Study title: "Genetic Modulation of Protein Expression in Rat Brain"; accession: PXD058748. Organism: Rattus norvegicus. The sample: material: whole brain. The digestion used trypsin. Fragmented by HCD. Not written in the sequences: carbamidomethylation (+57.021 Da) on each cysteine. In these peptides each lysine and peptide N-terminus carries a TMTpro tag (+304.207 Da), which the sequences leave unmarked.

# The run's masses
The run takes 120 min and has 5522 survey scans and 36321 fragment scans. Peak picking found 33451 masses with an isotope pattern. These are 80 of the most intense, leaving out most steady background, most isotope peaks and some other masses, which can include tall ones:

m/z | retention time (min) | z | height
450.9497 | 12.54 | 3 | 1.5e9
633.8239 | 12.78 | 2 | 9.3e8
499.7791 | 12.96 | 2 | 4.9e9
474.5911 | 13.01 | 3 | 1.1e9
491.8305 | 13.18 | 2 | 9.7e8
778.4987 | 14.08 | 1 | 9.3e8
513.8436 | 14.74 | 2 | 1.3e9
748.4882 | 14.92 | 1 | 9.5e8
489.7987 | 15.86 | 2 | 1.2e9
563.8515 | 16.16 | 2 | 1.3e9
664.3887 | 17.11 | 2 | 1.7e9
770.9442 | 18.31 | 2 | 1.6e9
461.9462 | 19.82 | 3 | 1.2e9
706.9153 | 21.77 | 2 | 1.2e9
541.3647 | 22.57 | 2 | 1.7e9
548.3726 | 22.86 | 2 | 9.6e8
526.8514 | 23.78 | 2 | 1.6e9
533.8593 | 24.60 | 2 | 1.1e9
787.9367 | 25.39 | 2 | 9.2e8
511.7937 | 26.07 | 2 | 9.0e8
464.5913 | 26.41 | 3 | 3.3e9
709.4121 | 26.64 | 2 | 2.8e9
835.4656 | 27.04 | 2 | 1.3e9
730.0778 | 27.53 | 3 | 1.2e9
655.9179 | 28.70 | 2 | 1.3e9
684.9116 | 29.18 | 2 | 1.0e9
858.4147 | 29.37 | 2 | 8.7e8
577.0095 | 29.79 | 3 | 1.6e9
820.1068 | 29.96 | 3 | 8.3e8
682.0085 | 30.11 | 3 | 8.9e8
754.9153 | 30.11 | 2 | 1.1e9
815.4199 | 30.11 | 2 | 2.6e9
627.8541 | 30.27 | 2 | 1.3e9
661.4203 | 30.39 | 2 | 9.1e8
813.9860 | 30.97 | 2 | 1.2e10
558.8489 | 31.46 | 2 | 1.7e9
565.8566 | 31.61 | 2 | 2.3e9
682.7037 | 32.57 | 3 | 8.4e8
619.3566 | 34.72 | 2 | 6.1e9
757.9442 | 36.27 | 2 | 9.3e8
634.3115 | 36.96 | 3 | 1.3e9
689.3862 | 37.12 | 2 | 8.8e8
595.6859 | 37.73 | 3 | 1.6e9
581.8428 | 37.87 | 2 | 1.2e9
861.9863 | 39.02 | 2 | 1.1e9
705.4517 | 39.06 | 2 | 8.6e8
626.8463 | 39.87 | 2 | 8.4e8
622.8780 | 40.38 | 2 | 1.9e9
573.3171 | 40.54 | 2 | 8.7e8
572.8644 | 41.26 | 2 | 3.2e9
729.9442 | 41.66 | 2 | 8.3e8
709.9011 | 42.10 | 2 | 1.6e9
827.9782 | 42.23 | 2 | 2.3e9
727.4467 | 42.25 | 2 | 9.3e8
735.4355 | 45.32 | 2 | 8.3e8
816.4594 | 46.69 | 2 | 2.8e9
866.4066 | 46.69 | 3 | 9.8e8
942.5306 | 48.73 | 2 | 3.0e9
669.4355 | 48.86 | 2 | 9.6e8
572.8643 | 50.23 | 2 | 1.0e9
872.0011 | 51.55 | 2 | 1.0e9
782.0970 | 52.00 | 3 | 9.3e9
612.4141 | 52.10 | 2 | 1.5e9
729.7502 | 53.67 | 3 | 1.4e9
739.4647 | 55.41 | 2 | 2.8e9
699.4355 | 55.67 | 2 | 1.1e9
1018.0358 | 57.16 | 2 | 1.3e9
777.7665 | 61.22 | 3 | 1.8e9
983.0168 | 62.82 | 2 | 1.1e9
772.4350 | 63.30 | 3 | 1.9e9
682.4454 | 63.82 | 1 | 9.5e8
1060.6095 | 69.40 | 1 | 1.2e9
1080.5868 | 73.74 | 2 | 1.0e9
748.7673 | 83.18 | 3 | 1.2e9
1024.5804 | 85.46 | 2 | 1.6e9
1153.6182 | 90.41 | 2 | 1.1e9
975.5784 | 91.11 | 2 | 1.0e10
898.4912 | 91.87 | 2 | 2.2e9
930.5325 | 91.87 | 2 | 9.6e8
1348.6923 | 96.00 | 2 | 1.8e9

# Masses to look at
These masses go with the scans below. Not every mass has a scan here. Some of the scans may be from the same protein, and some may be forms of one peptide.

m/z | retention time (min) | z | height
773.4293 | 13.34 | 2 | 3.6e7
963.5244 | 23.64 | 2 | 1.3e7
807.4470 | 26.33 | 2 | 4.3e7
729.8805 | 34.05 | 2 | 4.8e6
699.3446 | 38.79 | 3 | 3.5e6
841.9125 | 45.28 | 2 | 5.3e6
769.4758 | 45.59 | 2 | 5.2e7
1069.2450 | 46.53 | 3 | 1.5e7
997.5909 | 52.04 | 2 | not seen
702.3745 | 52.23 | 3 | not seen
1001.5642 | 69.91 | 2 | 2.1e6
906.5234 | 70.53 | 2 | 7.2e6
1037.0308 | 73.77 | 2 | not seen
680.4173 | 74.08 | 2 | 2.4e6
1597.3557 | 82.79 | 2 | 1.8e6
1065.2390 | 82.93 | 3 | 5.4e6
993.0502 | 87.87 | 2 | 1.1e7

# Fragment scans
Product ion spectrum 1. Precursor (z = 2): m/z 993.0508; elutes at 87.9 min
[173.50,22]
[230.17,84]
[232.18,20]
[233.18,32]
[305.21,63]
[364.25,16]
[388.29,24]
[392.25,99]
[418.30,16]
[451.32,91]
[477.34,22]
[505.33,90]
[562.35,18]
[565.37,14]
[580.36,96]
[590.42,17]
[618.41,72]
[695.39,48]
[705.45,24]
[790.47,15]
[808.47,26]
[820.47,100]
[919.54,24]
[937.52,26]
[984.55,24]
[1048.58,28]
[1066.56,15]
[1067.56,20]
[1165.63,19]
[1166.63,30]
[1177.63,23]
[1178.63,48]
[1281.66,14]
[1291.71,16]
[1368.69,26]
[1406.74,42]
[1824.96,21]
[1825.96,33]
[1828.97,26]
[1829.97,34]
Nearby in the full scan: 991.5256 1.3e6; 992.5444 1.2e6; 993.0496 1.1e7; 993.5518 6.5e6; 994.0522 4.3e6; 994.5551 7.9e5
Fragment assignments:
tag ion 305.21
a1+ 364.25
b1+ 392.25
y1+ 451.32
a2+ 477.34
b2+ 505.33
y2-H2O+ 562.35
y2+ 580.36
a3+ 590.42
b3+ 618.41
y3+ 695.39
b4+ 705.45
y4-H2O+ 790.47
y4+ 808.47
b5+ 820.47
b6+ 919.54
y5+ 937.52
b7+ 1048.58
y6+ 1066.56
y6+ 13C 1067.56
y7+ 1165.63
b8+ 1177.63
Peptide candidates:
- SLLSDVEELDEK, 0.99
From: Laminin subunit alpha-4 (Lama4, F1LTF8)

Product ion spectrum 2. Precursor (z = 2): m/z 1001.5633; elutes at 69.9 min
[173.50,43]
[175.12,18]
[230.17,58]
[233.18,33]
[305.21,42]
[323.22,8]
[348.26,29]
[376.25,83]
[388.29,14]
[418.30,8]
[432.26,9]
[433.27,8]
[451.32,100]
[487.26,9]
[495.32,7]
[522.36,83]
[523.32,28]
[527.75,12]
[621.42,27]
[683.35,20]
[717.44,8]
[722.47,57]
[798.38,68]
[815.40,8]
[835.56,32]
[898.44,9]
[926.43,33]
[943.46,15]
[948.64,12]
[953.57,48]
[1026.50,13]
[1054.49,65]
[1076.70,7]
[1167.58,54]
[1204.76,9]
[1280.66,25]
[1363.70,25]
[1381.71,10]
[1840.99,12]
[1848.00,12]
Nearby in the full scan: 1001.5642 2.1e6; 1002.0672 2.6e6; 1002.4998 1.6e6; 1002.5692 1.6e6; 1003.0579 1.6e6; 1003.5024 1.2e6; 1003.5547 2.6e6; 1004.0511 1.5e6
Fragment assignments:
tag ion 305.21
a1+ 348.26
b1+ 376.25
y1+ 451.32
a2+ 495.32
y2+ 522.36
b2+ 523.32
y3+ 621.42
b3+ 683.35
y4+ 722.47
b4+ 798.38
y5+ 835.56
a5+ 898.44
b5+ 926.43
y6+ 948.64
a6+ 1026.50
b6+ 1054.49
y7+ 1076.70
b7+ 1167.58
y8+ 1204.76
b8+ 1280.66
b9-H2O+ 1363.70
b9+ 1381.71
Peptide candidates:
- AFCDQQLLTVAK, 0.99
From: Glutamyl-tRNA(Gln) amidotransferase subunit A, mitochondrial (Qrsl1, Q5FWT5)

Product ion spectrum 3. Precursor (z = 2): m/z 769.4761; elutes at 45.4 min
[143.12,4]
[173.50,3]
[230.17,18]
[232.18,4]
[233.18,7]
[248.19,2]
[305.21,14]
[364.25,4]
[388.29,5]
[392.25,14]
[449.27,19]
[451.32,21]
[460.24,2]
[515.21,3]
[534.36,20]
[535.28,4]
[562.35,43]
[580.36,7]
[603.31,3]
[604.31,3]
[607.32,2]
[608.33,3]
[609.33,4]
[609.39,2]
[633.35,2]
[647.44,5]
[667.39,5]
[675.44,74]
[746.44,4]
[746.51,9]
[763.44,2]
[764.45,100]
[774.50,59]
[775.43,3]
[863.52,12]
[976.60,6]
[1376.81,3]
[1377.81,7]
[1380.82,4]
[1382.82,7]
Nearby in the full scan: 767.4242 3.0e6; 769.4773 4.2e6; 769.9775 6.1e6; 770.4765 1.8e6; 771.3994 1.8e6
Fragment assignments:
tag ion 305.21
a1+ 364.25
b1+ 392.25
b2+ 449.27
y1+ 451.32
a3+ 534.36
b3+ 562.35
y2+ 580.36
a4+ 647.44
y3+ 667.39
b4+ 675.44
y4-H2O+ 746.44
a5+ 746.51
y4+ 764.45
b5+ 774.50
y5+ 863.52
y6+ 976.60
Peptide candidates:
- SGILVPSEK, 0.99
From: Microtubule-associated protein 2 (Map2, P15146)

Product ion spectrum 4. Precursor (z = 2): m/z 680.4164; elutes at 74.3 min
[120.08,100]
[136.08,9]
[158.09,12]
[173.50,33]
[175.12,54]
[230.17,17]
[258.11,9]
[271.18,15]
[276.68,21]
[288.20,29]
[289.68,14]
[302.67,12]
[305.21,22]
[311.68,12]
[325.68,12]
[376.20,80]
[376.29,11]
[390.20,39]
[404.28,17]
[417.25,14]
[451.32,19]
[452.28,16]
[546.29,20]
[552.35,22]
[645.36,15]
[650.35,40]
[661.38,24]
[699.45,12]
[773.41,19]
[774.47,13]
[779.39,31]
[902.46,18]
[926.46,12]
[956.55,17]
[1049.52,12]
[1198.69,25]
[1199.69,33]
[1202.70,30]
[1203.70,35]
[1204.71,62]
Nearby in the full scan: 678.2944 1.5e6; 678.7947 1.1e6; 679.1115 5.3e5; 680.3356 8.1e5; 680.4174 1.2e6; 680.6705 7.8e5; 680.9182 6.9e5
Fragment assignments:
y1-NH3+ 158.09
y1+ 175.12
y2-NH3+ 271.18
y2+ 288.20
tag ion 305.21
a1+ 376.29
b1+ 404.28
b3+ 661.38
y6+ 699.45
b4+ 774.47
y8+ 956.55
Peptide candidates:
- VQEIVQALR, 0.99
From: Valine--tRNA ligase, mitochondrial (Vars2, Q6MG21)

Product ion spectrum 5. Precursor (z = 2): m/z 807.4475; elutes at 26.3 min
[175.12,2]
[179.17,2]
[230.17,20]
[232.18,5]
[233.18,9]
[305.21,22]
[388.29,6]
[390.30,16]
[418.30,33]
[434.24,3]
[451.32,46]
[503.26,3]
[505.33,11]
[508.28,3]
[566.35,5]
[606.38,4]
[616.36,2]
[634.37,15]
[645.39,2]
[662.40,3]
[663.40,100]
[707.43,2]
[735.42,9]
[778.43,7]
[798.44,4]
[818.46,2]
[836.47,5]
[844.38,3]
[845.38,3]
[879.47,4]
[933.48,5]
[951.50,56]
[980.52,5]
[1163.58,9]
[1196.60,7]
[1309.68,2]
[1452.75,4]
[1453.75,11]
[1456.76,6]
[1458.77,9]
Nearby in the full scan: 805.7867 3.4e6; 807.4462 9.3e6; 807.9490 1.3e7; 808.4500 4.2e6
Fragment assignments:
tag ion 305.21
a1+ 390.30
b1+ 418.30
y1+ 451.32
b2+ 505.33
y2+ 566.35
a3+ 606.38
b3-H2O+ 616.36
b3+ 634.37
y3-H2O+ 645.39
y3+ 663.40
a4+ 707.43
b4+ 735.42
y4+ 778.43
prec-H2O++ 798.44
b5-H2O+ 818.46
b5+ 836.47
y5+ 879.47
b6-H2O+ 933.48
b6+ 951.50
y6+ 980.52
b8+ 1163.58
y8+ 1196.60
Peptide candidates:
- LSETTDPDK, 0.99
From: Cysteine--tRNA ligase, cytoplasmic (Cars1, A6HYC6)

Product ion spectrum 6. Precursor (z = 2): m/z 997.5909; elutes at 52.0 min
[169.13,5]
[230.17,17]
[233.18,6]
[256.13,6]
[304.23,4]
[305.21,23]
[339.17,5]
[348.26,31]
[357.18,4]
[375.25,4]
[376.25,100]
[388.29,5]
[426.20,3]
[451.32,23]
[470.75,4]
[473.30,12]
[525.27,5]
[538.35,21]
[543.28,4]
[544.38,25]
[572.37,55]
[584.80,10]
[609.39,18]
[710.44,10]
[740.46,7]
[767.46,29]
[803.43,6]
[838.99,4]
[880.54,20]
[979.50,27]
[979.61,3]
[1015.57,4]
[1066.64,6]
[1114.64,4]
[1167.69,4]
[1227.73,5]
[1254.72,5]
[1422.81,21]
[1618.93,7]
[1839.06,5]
Fragment assignments:
internal PAS 256.13
tag ion 305.21
a1+ 348.26
internal PAST 357.18
b1+ 376.25
y1+ 451.32
b2+ 473.30
y2+ 538.35
internal PASTSV 543.28
a3+ 544.38
b3+ 572.37
y3+ 609.39
y4+ 710.44
b5+ 740.46
y5+ 767.46
y6+ 880.54
y7+ 979.61
b8+ 1015.57
y8+ 1066.64
b9+ 1114.64
y9+ 1167.69
b10+ 1227.73
y10+ 1254.72
y12+ 1422.81
y14+ 1618.93
Peptide candidates:
- APVPASTSVLGTASK, 0.99
From: E3 ubiquitin-protein ligase CBL (Cbl, A0A8I6G3R2)

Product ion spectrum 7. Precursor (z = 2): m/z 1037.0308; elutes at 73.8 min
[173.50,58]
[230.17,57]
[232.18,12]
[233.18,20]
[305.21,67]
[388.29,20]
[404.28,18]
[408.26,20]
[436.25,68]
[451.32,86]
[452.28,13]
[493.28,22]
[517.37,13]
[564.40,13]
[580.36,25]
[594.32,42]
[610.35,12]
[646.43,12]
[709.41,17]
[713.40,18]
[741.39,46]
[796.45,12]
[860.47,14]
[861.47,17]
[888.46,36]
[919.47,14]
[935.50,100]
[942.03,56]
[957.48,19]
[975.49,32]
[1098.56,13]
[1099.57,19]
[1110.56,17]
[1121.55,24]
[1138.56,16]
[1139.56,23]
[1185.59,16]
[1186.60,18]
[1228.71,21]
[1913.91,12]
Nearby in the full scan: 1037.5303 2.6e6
Fragment assignments:
tag ion 305.21
a1+ 408.26
b1+ 436.25
y1+ 451.32
b2+ 493.28
y2+ 580.36
b3+ 594.32
y3+ 709.41
a4+ 713.40
b4+ 741.39
a5+ 860.47
b5+ 888.46
y5+ 935.50
b6-H2O+ 957.48
b6+ 975.49
y6+ 1098.56
a7+ 1110.56
b7+ 1138.56
y7+ 1185.59
y7+ 13C 1186.60
Peptide candidates:
- MGTFFSYPEEEK, 0.99
From: SAM and SH3 domain containing 1 (Sash1, A0A8I6GLI1)

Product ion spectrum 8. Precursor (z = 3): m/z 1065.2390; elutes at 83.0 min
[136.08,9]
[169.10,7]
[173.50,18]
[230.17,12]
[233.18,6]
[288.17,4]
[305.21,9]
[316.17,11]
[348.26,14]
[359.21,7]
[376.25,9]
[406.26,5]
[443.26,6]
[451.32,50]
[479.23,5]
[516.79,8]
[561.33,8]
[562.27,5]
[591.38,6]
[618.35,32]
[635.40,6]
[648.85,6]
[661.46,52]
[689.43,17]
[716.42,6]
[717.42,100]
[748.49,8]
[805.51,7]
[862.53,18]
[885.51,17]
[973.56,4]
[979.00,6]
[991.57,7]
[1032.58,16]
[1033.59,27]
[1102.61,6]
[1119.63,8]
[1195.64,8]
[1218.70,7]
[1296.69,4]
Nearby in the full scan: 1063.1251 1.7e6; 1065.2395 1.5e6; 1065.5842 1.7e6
Fragment assignments:
Y immonium 136.08
internal PA 169.10
tag ion 305.21
internal PAF 316.17
a1+ 348.26
b1+ 376.25
y1+ 451.32
internal PAFY 479.23
b4+ 561.33
b5+ 618.35
y3+ 661.46
a6+ 689.43
b6+ 717.42
y4+ 748.49
y5+ 805.51
y6+ 862.53
b8+ 885.51
y7-H2O+ 973.56
y7+ 991.57
b9+ 1032.58
y8-NH3+ 1102.61
y8+ 1119.63
b10+ 1195.64
y9+ 1218.70
b11+ 1296.69
Peptide candidates:
- AGGAGVPAFYTSTGYGTLVQEGGSPIK, 0.99
From: Succinyl-CoA:3-ketoacid coenzyme A transferase 1, mitochondrial (Oxct1, B2GV06)

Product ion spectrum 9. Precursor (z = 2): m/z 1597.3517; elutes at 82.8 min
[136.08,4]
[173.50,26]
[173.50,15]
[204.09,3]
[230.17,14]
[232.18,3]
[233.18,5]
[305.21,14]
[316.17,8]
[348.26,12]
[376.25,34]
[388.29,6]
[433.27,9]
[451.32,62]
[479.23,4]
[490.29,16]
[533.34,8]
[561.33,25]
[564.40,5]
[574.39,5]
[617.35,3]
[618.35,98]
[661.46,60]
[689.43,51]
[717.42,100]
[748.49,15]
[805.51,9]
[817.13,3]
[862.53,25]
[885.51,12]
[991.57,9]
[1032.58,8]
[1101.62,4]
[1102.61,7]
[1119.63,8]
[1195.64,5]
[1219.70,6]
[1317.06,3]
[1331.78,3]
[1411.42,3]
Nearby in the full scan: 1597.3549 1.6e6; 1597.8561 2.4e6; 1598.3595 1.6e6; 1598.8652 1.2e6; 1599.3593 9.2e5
The same neutral mass as scan 8, in a different charge state and at about the same time. Shared peaks include scan 8's b10+, y1+, y3+, y4+, y5+, y6+, y7+ and y8+.
Fragment assignments:
Y immonium 136.08
tag ion 305.21
internal PAF 316.17
a1+ 348.26
b1+ 376.25
b2+ 433.27
y1+ 451.32
internal PAFY 479.23
b3+ 490.29
a4+ 533.34
b4+ 561.33
y2+ 564.40
b5+ 618.35
y3+ 661.46
a6+ 689.43
b6+ 717.42
y4+ 748.49
y5+ 805.51
y6+ 862.53
b8+ 885.51
y7+ 991.57
b9+ 1032.58
y8-H2O+ 1101.62
y8-NH3+ 1102.61
y8+ 1119.63
b10+ 1195.64
y10+ 1331.78
Peptide candidates:
- AGGAGVPAFYTSTGYGTLVQEGGSPIK, 0.99
From: Succinyl-CoA:3-ketoacid coenzyme A transferase 1, mitochondrial (Oxct1, B2GV06)

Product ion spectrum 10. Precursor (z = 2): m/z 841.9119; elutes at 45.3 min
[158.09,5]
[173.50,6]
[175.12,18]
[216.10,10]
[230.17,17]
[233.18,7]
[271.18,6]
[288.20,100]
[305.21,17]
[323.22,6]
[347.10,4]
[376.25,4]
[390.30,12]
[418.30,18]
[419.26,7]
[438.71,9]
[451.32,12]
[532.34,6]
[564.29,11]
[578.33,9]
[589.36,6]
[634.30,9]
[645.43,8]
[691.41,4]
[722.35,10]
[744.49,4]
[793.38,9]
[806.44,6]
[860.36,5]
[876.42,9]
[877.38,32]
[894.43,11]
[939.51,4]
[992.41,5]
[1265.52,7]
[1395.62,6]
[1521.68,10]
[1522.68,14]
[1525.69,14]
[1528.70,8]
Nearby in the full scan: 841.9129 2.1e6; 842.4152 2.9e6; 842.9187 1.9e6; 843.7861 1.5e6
Fragment assignments:
y1-NH3+ 158.09
y1+ 175.12
y2-NH3+ 271.18
y2+ 288.20
tag ion 305.21
internal CAD 347.10
a1+ 390.30
b1+ 418.30
b2+ 578.33
y5+ 634.30
b3+ 691.41
b4+ 806.44
y7-NH3+ 860.36
y7+ 877.38
y8+ 992.41
y10+ 1265.52
b9+ 1395.62
Peptide candidates:
- LCLDNECADLR, 0.99
From: Microtubule crosslinking factor 2 (Mtcl2, A0A8I5ZZ05)

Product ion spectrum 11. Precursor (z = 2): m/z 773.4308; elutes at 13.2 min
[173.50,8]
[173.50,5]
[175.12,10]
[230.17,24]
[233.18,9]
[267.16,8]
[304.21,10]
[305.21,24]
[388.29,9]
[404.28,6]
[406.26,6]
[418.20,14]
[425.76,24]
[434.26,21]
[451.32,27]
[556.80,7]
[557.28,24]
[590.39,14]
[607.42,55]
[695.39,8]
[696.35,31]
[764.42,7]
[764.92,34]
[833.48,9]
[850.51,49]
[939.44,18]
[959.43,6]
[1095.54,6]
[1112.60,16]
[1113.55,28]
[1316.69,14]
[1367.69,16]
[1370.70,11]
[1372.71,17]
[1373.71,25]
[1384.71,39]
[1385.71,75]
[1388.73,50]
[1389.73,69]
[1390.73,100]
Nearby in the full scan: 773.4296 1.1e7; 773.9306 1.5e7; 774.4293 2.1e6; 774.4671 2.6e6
Fragment assignments:
tag ion 305.21
a1+ 406.26
y4++ 425.76
b1+ 434.26
y1+ 451.32
y6++ 556.80
y2-NH3+ 590.39
y2+ 607.42
b3+ 696.35
prec-H2O++ 764.42
prec-NH3++ 764.92
y4-NH3+ 833.48
y4+ 850.51
b5+ 939.44
b6+ 1095.54
y6+ 1112.60
Peptide candidates:
- EFDQDRK, 0.95
From: Microtubule-associated protein 2 (Map2, P15146)

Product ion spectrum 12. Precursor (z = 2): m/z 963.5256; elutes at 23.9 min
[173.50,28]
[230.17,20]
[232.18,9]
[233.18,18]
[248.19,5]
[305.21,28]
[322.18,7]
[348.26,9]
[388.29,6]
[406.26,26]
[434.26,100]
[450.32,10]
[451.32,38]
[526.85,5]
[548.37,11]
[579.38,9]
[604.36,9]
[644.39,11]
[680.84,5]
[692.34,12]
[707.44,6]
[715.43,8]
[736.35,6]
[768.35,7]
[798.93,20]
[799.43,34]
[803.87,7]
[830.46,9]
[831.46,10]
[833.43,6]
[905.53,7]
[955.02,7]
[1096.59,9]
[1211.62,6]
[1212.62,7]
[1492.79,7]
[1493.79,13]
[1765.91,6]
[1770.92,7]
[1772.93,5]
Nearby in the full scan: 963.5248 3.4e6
Fragment assignments:
tag ion 305.21
a1+ 406.26
b1+ 434.26
y1+ 451.32
y2+ 579.38
b3+ 644.39
y3+ 707.44
b4+ 715.43
b5+ 830.46
prec-NH3++ 955.02
y7+ 1096.59
y8+ 1211.62
y8+ 13C 1212.62
y11+ 1492.79
Peptide candidates:
- EPLADTSSNQQK, 0.99
From: YLP motif-containing protein 1 (Ylpm1, A0A0G2JYQ3)

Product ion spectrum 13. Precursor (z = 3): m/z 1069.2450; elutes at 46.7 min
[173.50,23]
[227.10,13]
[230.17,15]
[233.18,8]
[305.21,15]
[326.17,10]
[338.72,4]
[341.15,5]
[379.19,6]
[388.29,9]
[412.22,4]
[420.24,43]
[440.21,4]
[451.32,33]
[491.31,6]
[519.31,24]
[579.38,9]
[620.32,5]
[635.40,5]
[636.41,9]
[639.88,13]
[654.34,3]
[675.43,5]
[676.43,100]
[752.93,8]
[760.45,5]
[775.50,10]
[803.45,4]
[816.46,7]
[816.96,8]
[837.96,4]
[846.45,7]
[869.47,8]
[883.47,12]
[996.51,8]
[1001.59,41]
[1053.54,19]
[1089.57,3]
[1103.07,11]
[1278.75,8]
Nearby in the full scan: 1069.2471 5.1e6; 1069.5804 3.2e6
Fragment assignments:
internal PE 227.10
tag ion 305.21
internal VPE 326.17
y3++ 338.72
internal PEN 341.15
b1+ 420.24
internal PENV 440.21
y1+ 451.32
a2+ 491.31
b2+ 519.31
y2+ 579.38
b6++ 639.88
y3+ 676.43
b8++ 752.93
internal PTEK 760.45
y4+ 775.50
b9++ 803.45
b5+ 846.45
b10++ 883.47
b12++ 996.51
y6+ 1001.59
b13++ 1053.54
b14++ 1103.07
b6+ 1278.75
Peptide candidates:
- DVPTEKPETCPENVPEVPQK, 0.99
From: SAM and SH3 domain containing 1 (Sash1, A0A8I6GLI1)

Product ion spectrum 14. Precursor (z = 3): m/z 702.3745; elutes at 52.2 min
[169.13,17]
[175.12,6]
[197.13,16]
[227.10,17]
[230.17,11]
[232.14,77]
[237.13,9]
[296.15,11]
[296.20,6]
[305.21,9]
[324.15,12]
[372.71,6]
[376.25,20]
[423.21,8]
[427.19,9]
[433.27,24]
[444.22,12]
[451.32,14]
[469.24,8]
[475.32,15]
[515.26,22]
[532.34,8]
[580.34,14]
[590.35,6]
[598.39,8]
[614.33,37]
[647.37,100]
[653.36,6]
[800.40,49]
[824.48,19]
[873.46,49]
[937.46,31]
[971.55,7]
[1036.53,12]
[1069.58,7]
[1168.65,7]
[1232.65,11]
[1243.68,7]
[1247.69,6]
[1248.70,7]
Fragment assignments:
internal PV-CO 169.13
y1+ 175.12
internal PV 197.13
internal PE 227.10
y2+ 232.14
internal VH 237.13
internal HW-CO 296.15
internal PVV 296.20
tag ion 305.21
internal HW 324.15
b1+ 376.25
internal VHW 423.21
y4-NH3+ 427.19
y4+ 444.22
y8++ 469.24
b2+ 475.32
y5+ 515.26
b3+ 532.34
y6+ 614.33
b4+ 647.37
b10++ 653.36
y7+ 800.40
b6+ 873.46
y8+ 937.46
y9+ 1036.53
b8+ 1069.58
b9+ 1168.65
y11+ 1232.65
Peptide candidates:
- AVGDPEPVVHWVAPDGR, 0.99
From: Leucine-rich repeat and fibronectin type III domain-containing protein 1 (Lrfn1, P0C7J6)

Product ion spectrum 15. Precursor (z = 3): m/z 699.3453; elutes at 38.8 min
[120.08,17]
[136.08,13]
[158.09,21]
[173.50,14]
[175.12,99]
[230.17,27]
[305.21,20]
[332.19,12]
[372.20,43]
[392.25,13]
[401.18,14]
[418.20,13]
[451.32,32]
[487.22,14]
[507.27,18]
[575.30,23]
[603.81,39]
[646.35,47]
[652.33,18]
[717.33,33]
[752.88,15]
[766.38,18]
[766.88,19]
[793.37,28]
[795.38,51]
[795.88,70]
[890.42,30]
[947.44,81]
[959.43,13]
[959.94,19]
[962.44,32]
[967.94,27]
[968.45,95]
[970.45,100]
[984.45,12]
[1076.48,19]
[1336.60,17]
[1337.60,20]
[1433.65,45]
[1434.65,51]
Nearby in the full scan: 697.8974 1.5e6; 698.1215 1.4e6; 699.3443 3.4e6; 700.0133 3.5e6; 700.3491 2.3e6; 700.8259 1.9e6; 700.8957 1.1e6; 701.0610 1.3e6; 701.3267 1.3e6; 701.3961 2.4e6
Fragment assignments:
F immonium 120.08
Y immonium 136.08
y1-NH3+ 158.09
y1+ 175.12
tag ion 305.21
b3++ 332.19
b4-NH3++ 372.20
b1+ 392.25
y4-NH3+ 401.18
y4+ 418.20
internal PPYE 487.22
b2+ 507.27
b7++ 575.30
b8++ 603.81
b3-NH3+ 646.35
b9++ 652.33
y13++ 717.33
b11++ 766.38
b11++ 13C 766.88
y7+ 793.37
y14++ 795.38
y14++ 13C 795.88
y8+ 890.42
y9+ 947.44
y10+ 1076.48
y12+ 1336.60
y12+ 13C 1337.60
y13+ 1433.65
y13+ 13C 1434.65
Peptide candidates:
- SDRPPYEGPPMFGGER, 0.99
From: YLP motif-containing protein 1 (Ylpm1, A0A0G2JYQ3)

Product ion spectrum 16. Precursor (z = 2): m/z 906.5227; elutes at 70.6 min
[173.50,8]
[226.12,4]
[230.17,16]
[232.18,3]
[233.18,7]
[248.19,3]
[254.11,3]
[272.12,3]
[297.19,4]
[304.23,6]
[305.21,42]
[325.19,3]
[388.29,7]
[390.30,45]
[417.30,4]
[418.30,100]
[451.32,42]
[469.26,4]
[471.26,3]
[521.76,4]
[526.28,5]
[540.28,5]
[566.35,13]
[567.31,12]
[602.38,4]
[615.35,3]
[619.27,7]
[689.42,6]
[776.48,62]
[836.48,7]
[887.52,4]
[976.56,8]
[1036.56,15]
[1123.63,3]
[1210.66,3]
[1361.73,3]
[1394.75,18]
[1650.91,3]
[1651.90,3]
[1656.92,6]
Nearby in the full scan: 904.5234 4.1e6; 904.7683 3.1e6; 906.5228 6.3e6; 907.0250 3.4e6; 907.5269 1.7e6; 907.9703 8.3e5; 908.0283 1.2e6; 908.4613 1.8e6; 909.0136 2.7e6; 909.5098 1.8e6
Fragment assignments:
internal PSS-H2O 254.11
internal PSS 272.12
tag ion 305.21
a1+ 390.30
b1+ 418.30
y1+ 451.32
y2+ 566.35
b3+ 602.38
internal PSSFAE 619.27
b4+ 689.42
y4+ 776.48
b5+ 836.48
y5-H2O+ 887.52
y6+ 976.56
b7+ 1036.56
y7+ 1123.63
y8+ 1210.66
b10+ 1361.73
y10+ 1394.75
Peptide candidates:
- LPSSFAEPLDK, 0.99
From: Microtubule-associated protein 2 (Map2, P15146)

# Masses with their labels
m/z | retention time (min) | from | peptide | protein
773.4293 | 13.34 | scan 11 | EFDQDRK | Map2
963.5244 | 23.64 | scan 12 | EPLADTSSNQQK | Ylpm1
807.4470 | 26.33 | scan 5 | LSETTDPDK | Cars1
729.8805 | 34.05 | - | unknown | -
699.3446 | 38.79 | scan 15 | SDRPPYEGPPMFGGER | Ylpm1
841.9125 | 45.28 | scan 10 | LCLDNECADLR | Mtcl2
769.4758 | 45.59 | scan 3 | SGILVPSEK | Map2
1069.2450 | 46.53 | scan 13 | DVPTEKPETCPENVPEVPQK | Sash1
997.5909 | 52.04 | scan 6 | APVPASTSVLGTASK | Cbl
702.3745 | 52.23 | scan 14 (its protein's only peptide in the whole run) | AVGDPEPVVHWVAPDGR | Lrfn1 (rests on one peptide)
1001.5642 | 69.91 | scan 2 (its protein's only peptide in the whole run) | AFCDQQLLTVAK | Qrsl1 (rests on one peptide)
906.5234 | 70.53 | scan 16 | LPSSFAEPLDK | Map2
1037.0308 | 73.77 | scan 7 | MGTFFSYPEEEK | Sash1
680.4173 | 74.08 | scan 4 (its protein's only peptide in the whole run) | VQEIVQALR | Vars2 (rests on one peptide)
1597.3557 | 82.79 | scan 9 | AGGAGVPAFYTSTGYGTLVQEGGSPIK | Oxct1
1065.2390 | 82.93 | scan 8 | AGGAGVPAFYTSTGYGTLVQEGGSPIK | Oxct1
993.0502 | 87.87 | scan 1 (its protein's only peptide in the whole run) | SLLSDVEELDEK | Lama4 (rests on one peptide)

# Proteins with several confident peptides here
- Scans 3, 11 and 16: 3 peptides of Microtubule-associated protein 2 (Map2, P15146). These scans cover residues 167-177, 952-958 and 1637-1645 of its 1861 residues.
- Scans 7 and 13: 2 peptides of SAM and SH3 domain containing 1 (Sash1, A0A8I6GLI1). These scans cover residues 366-377 and 1010-1029 of its 1397 residues.
- Scans 12 and 15: 2 peptides of YLP motif-containing protein 1 (Ylpm1, A0A0G2JYQ3). These scans cover residues 849-860 and 1755-1770 of its 2131 residues.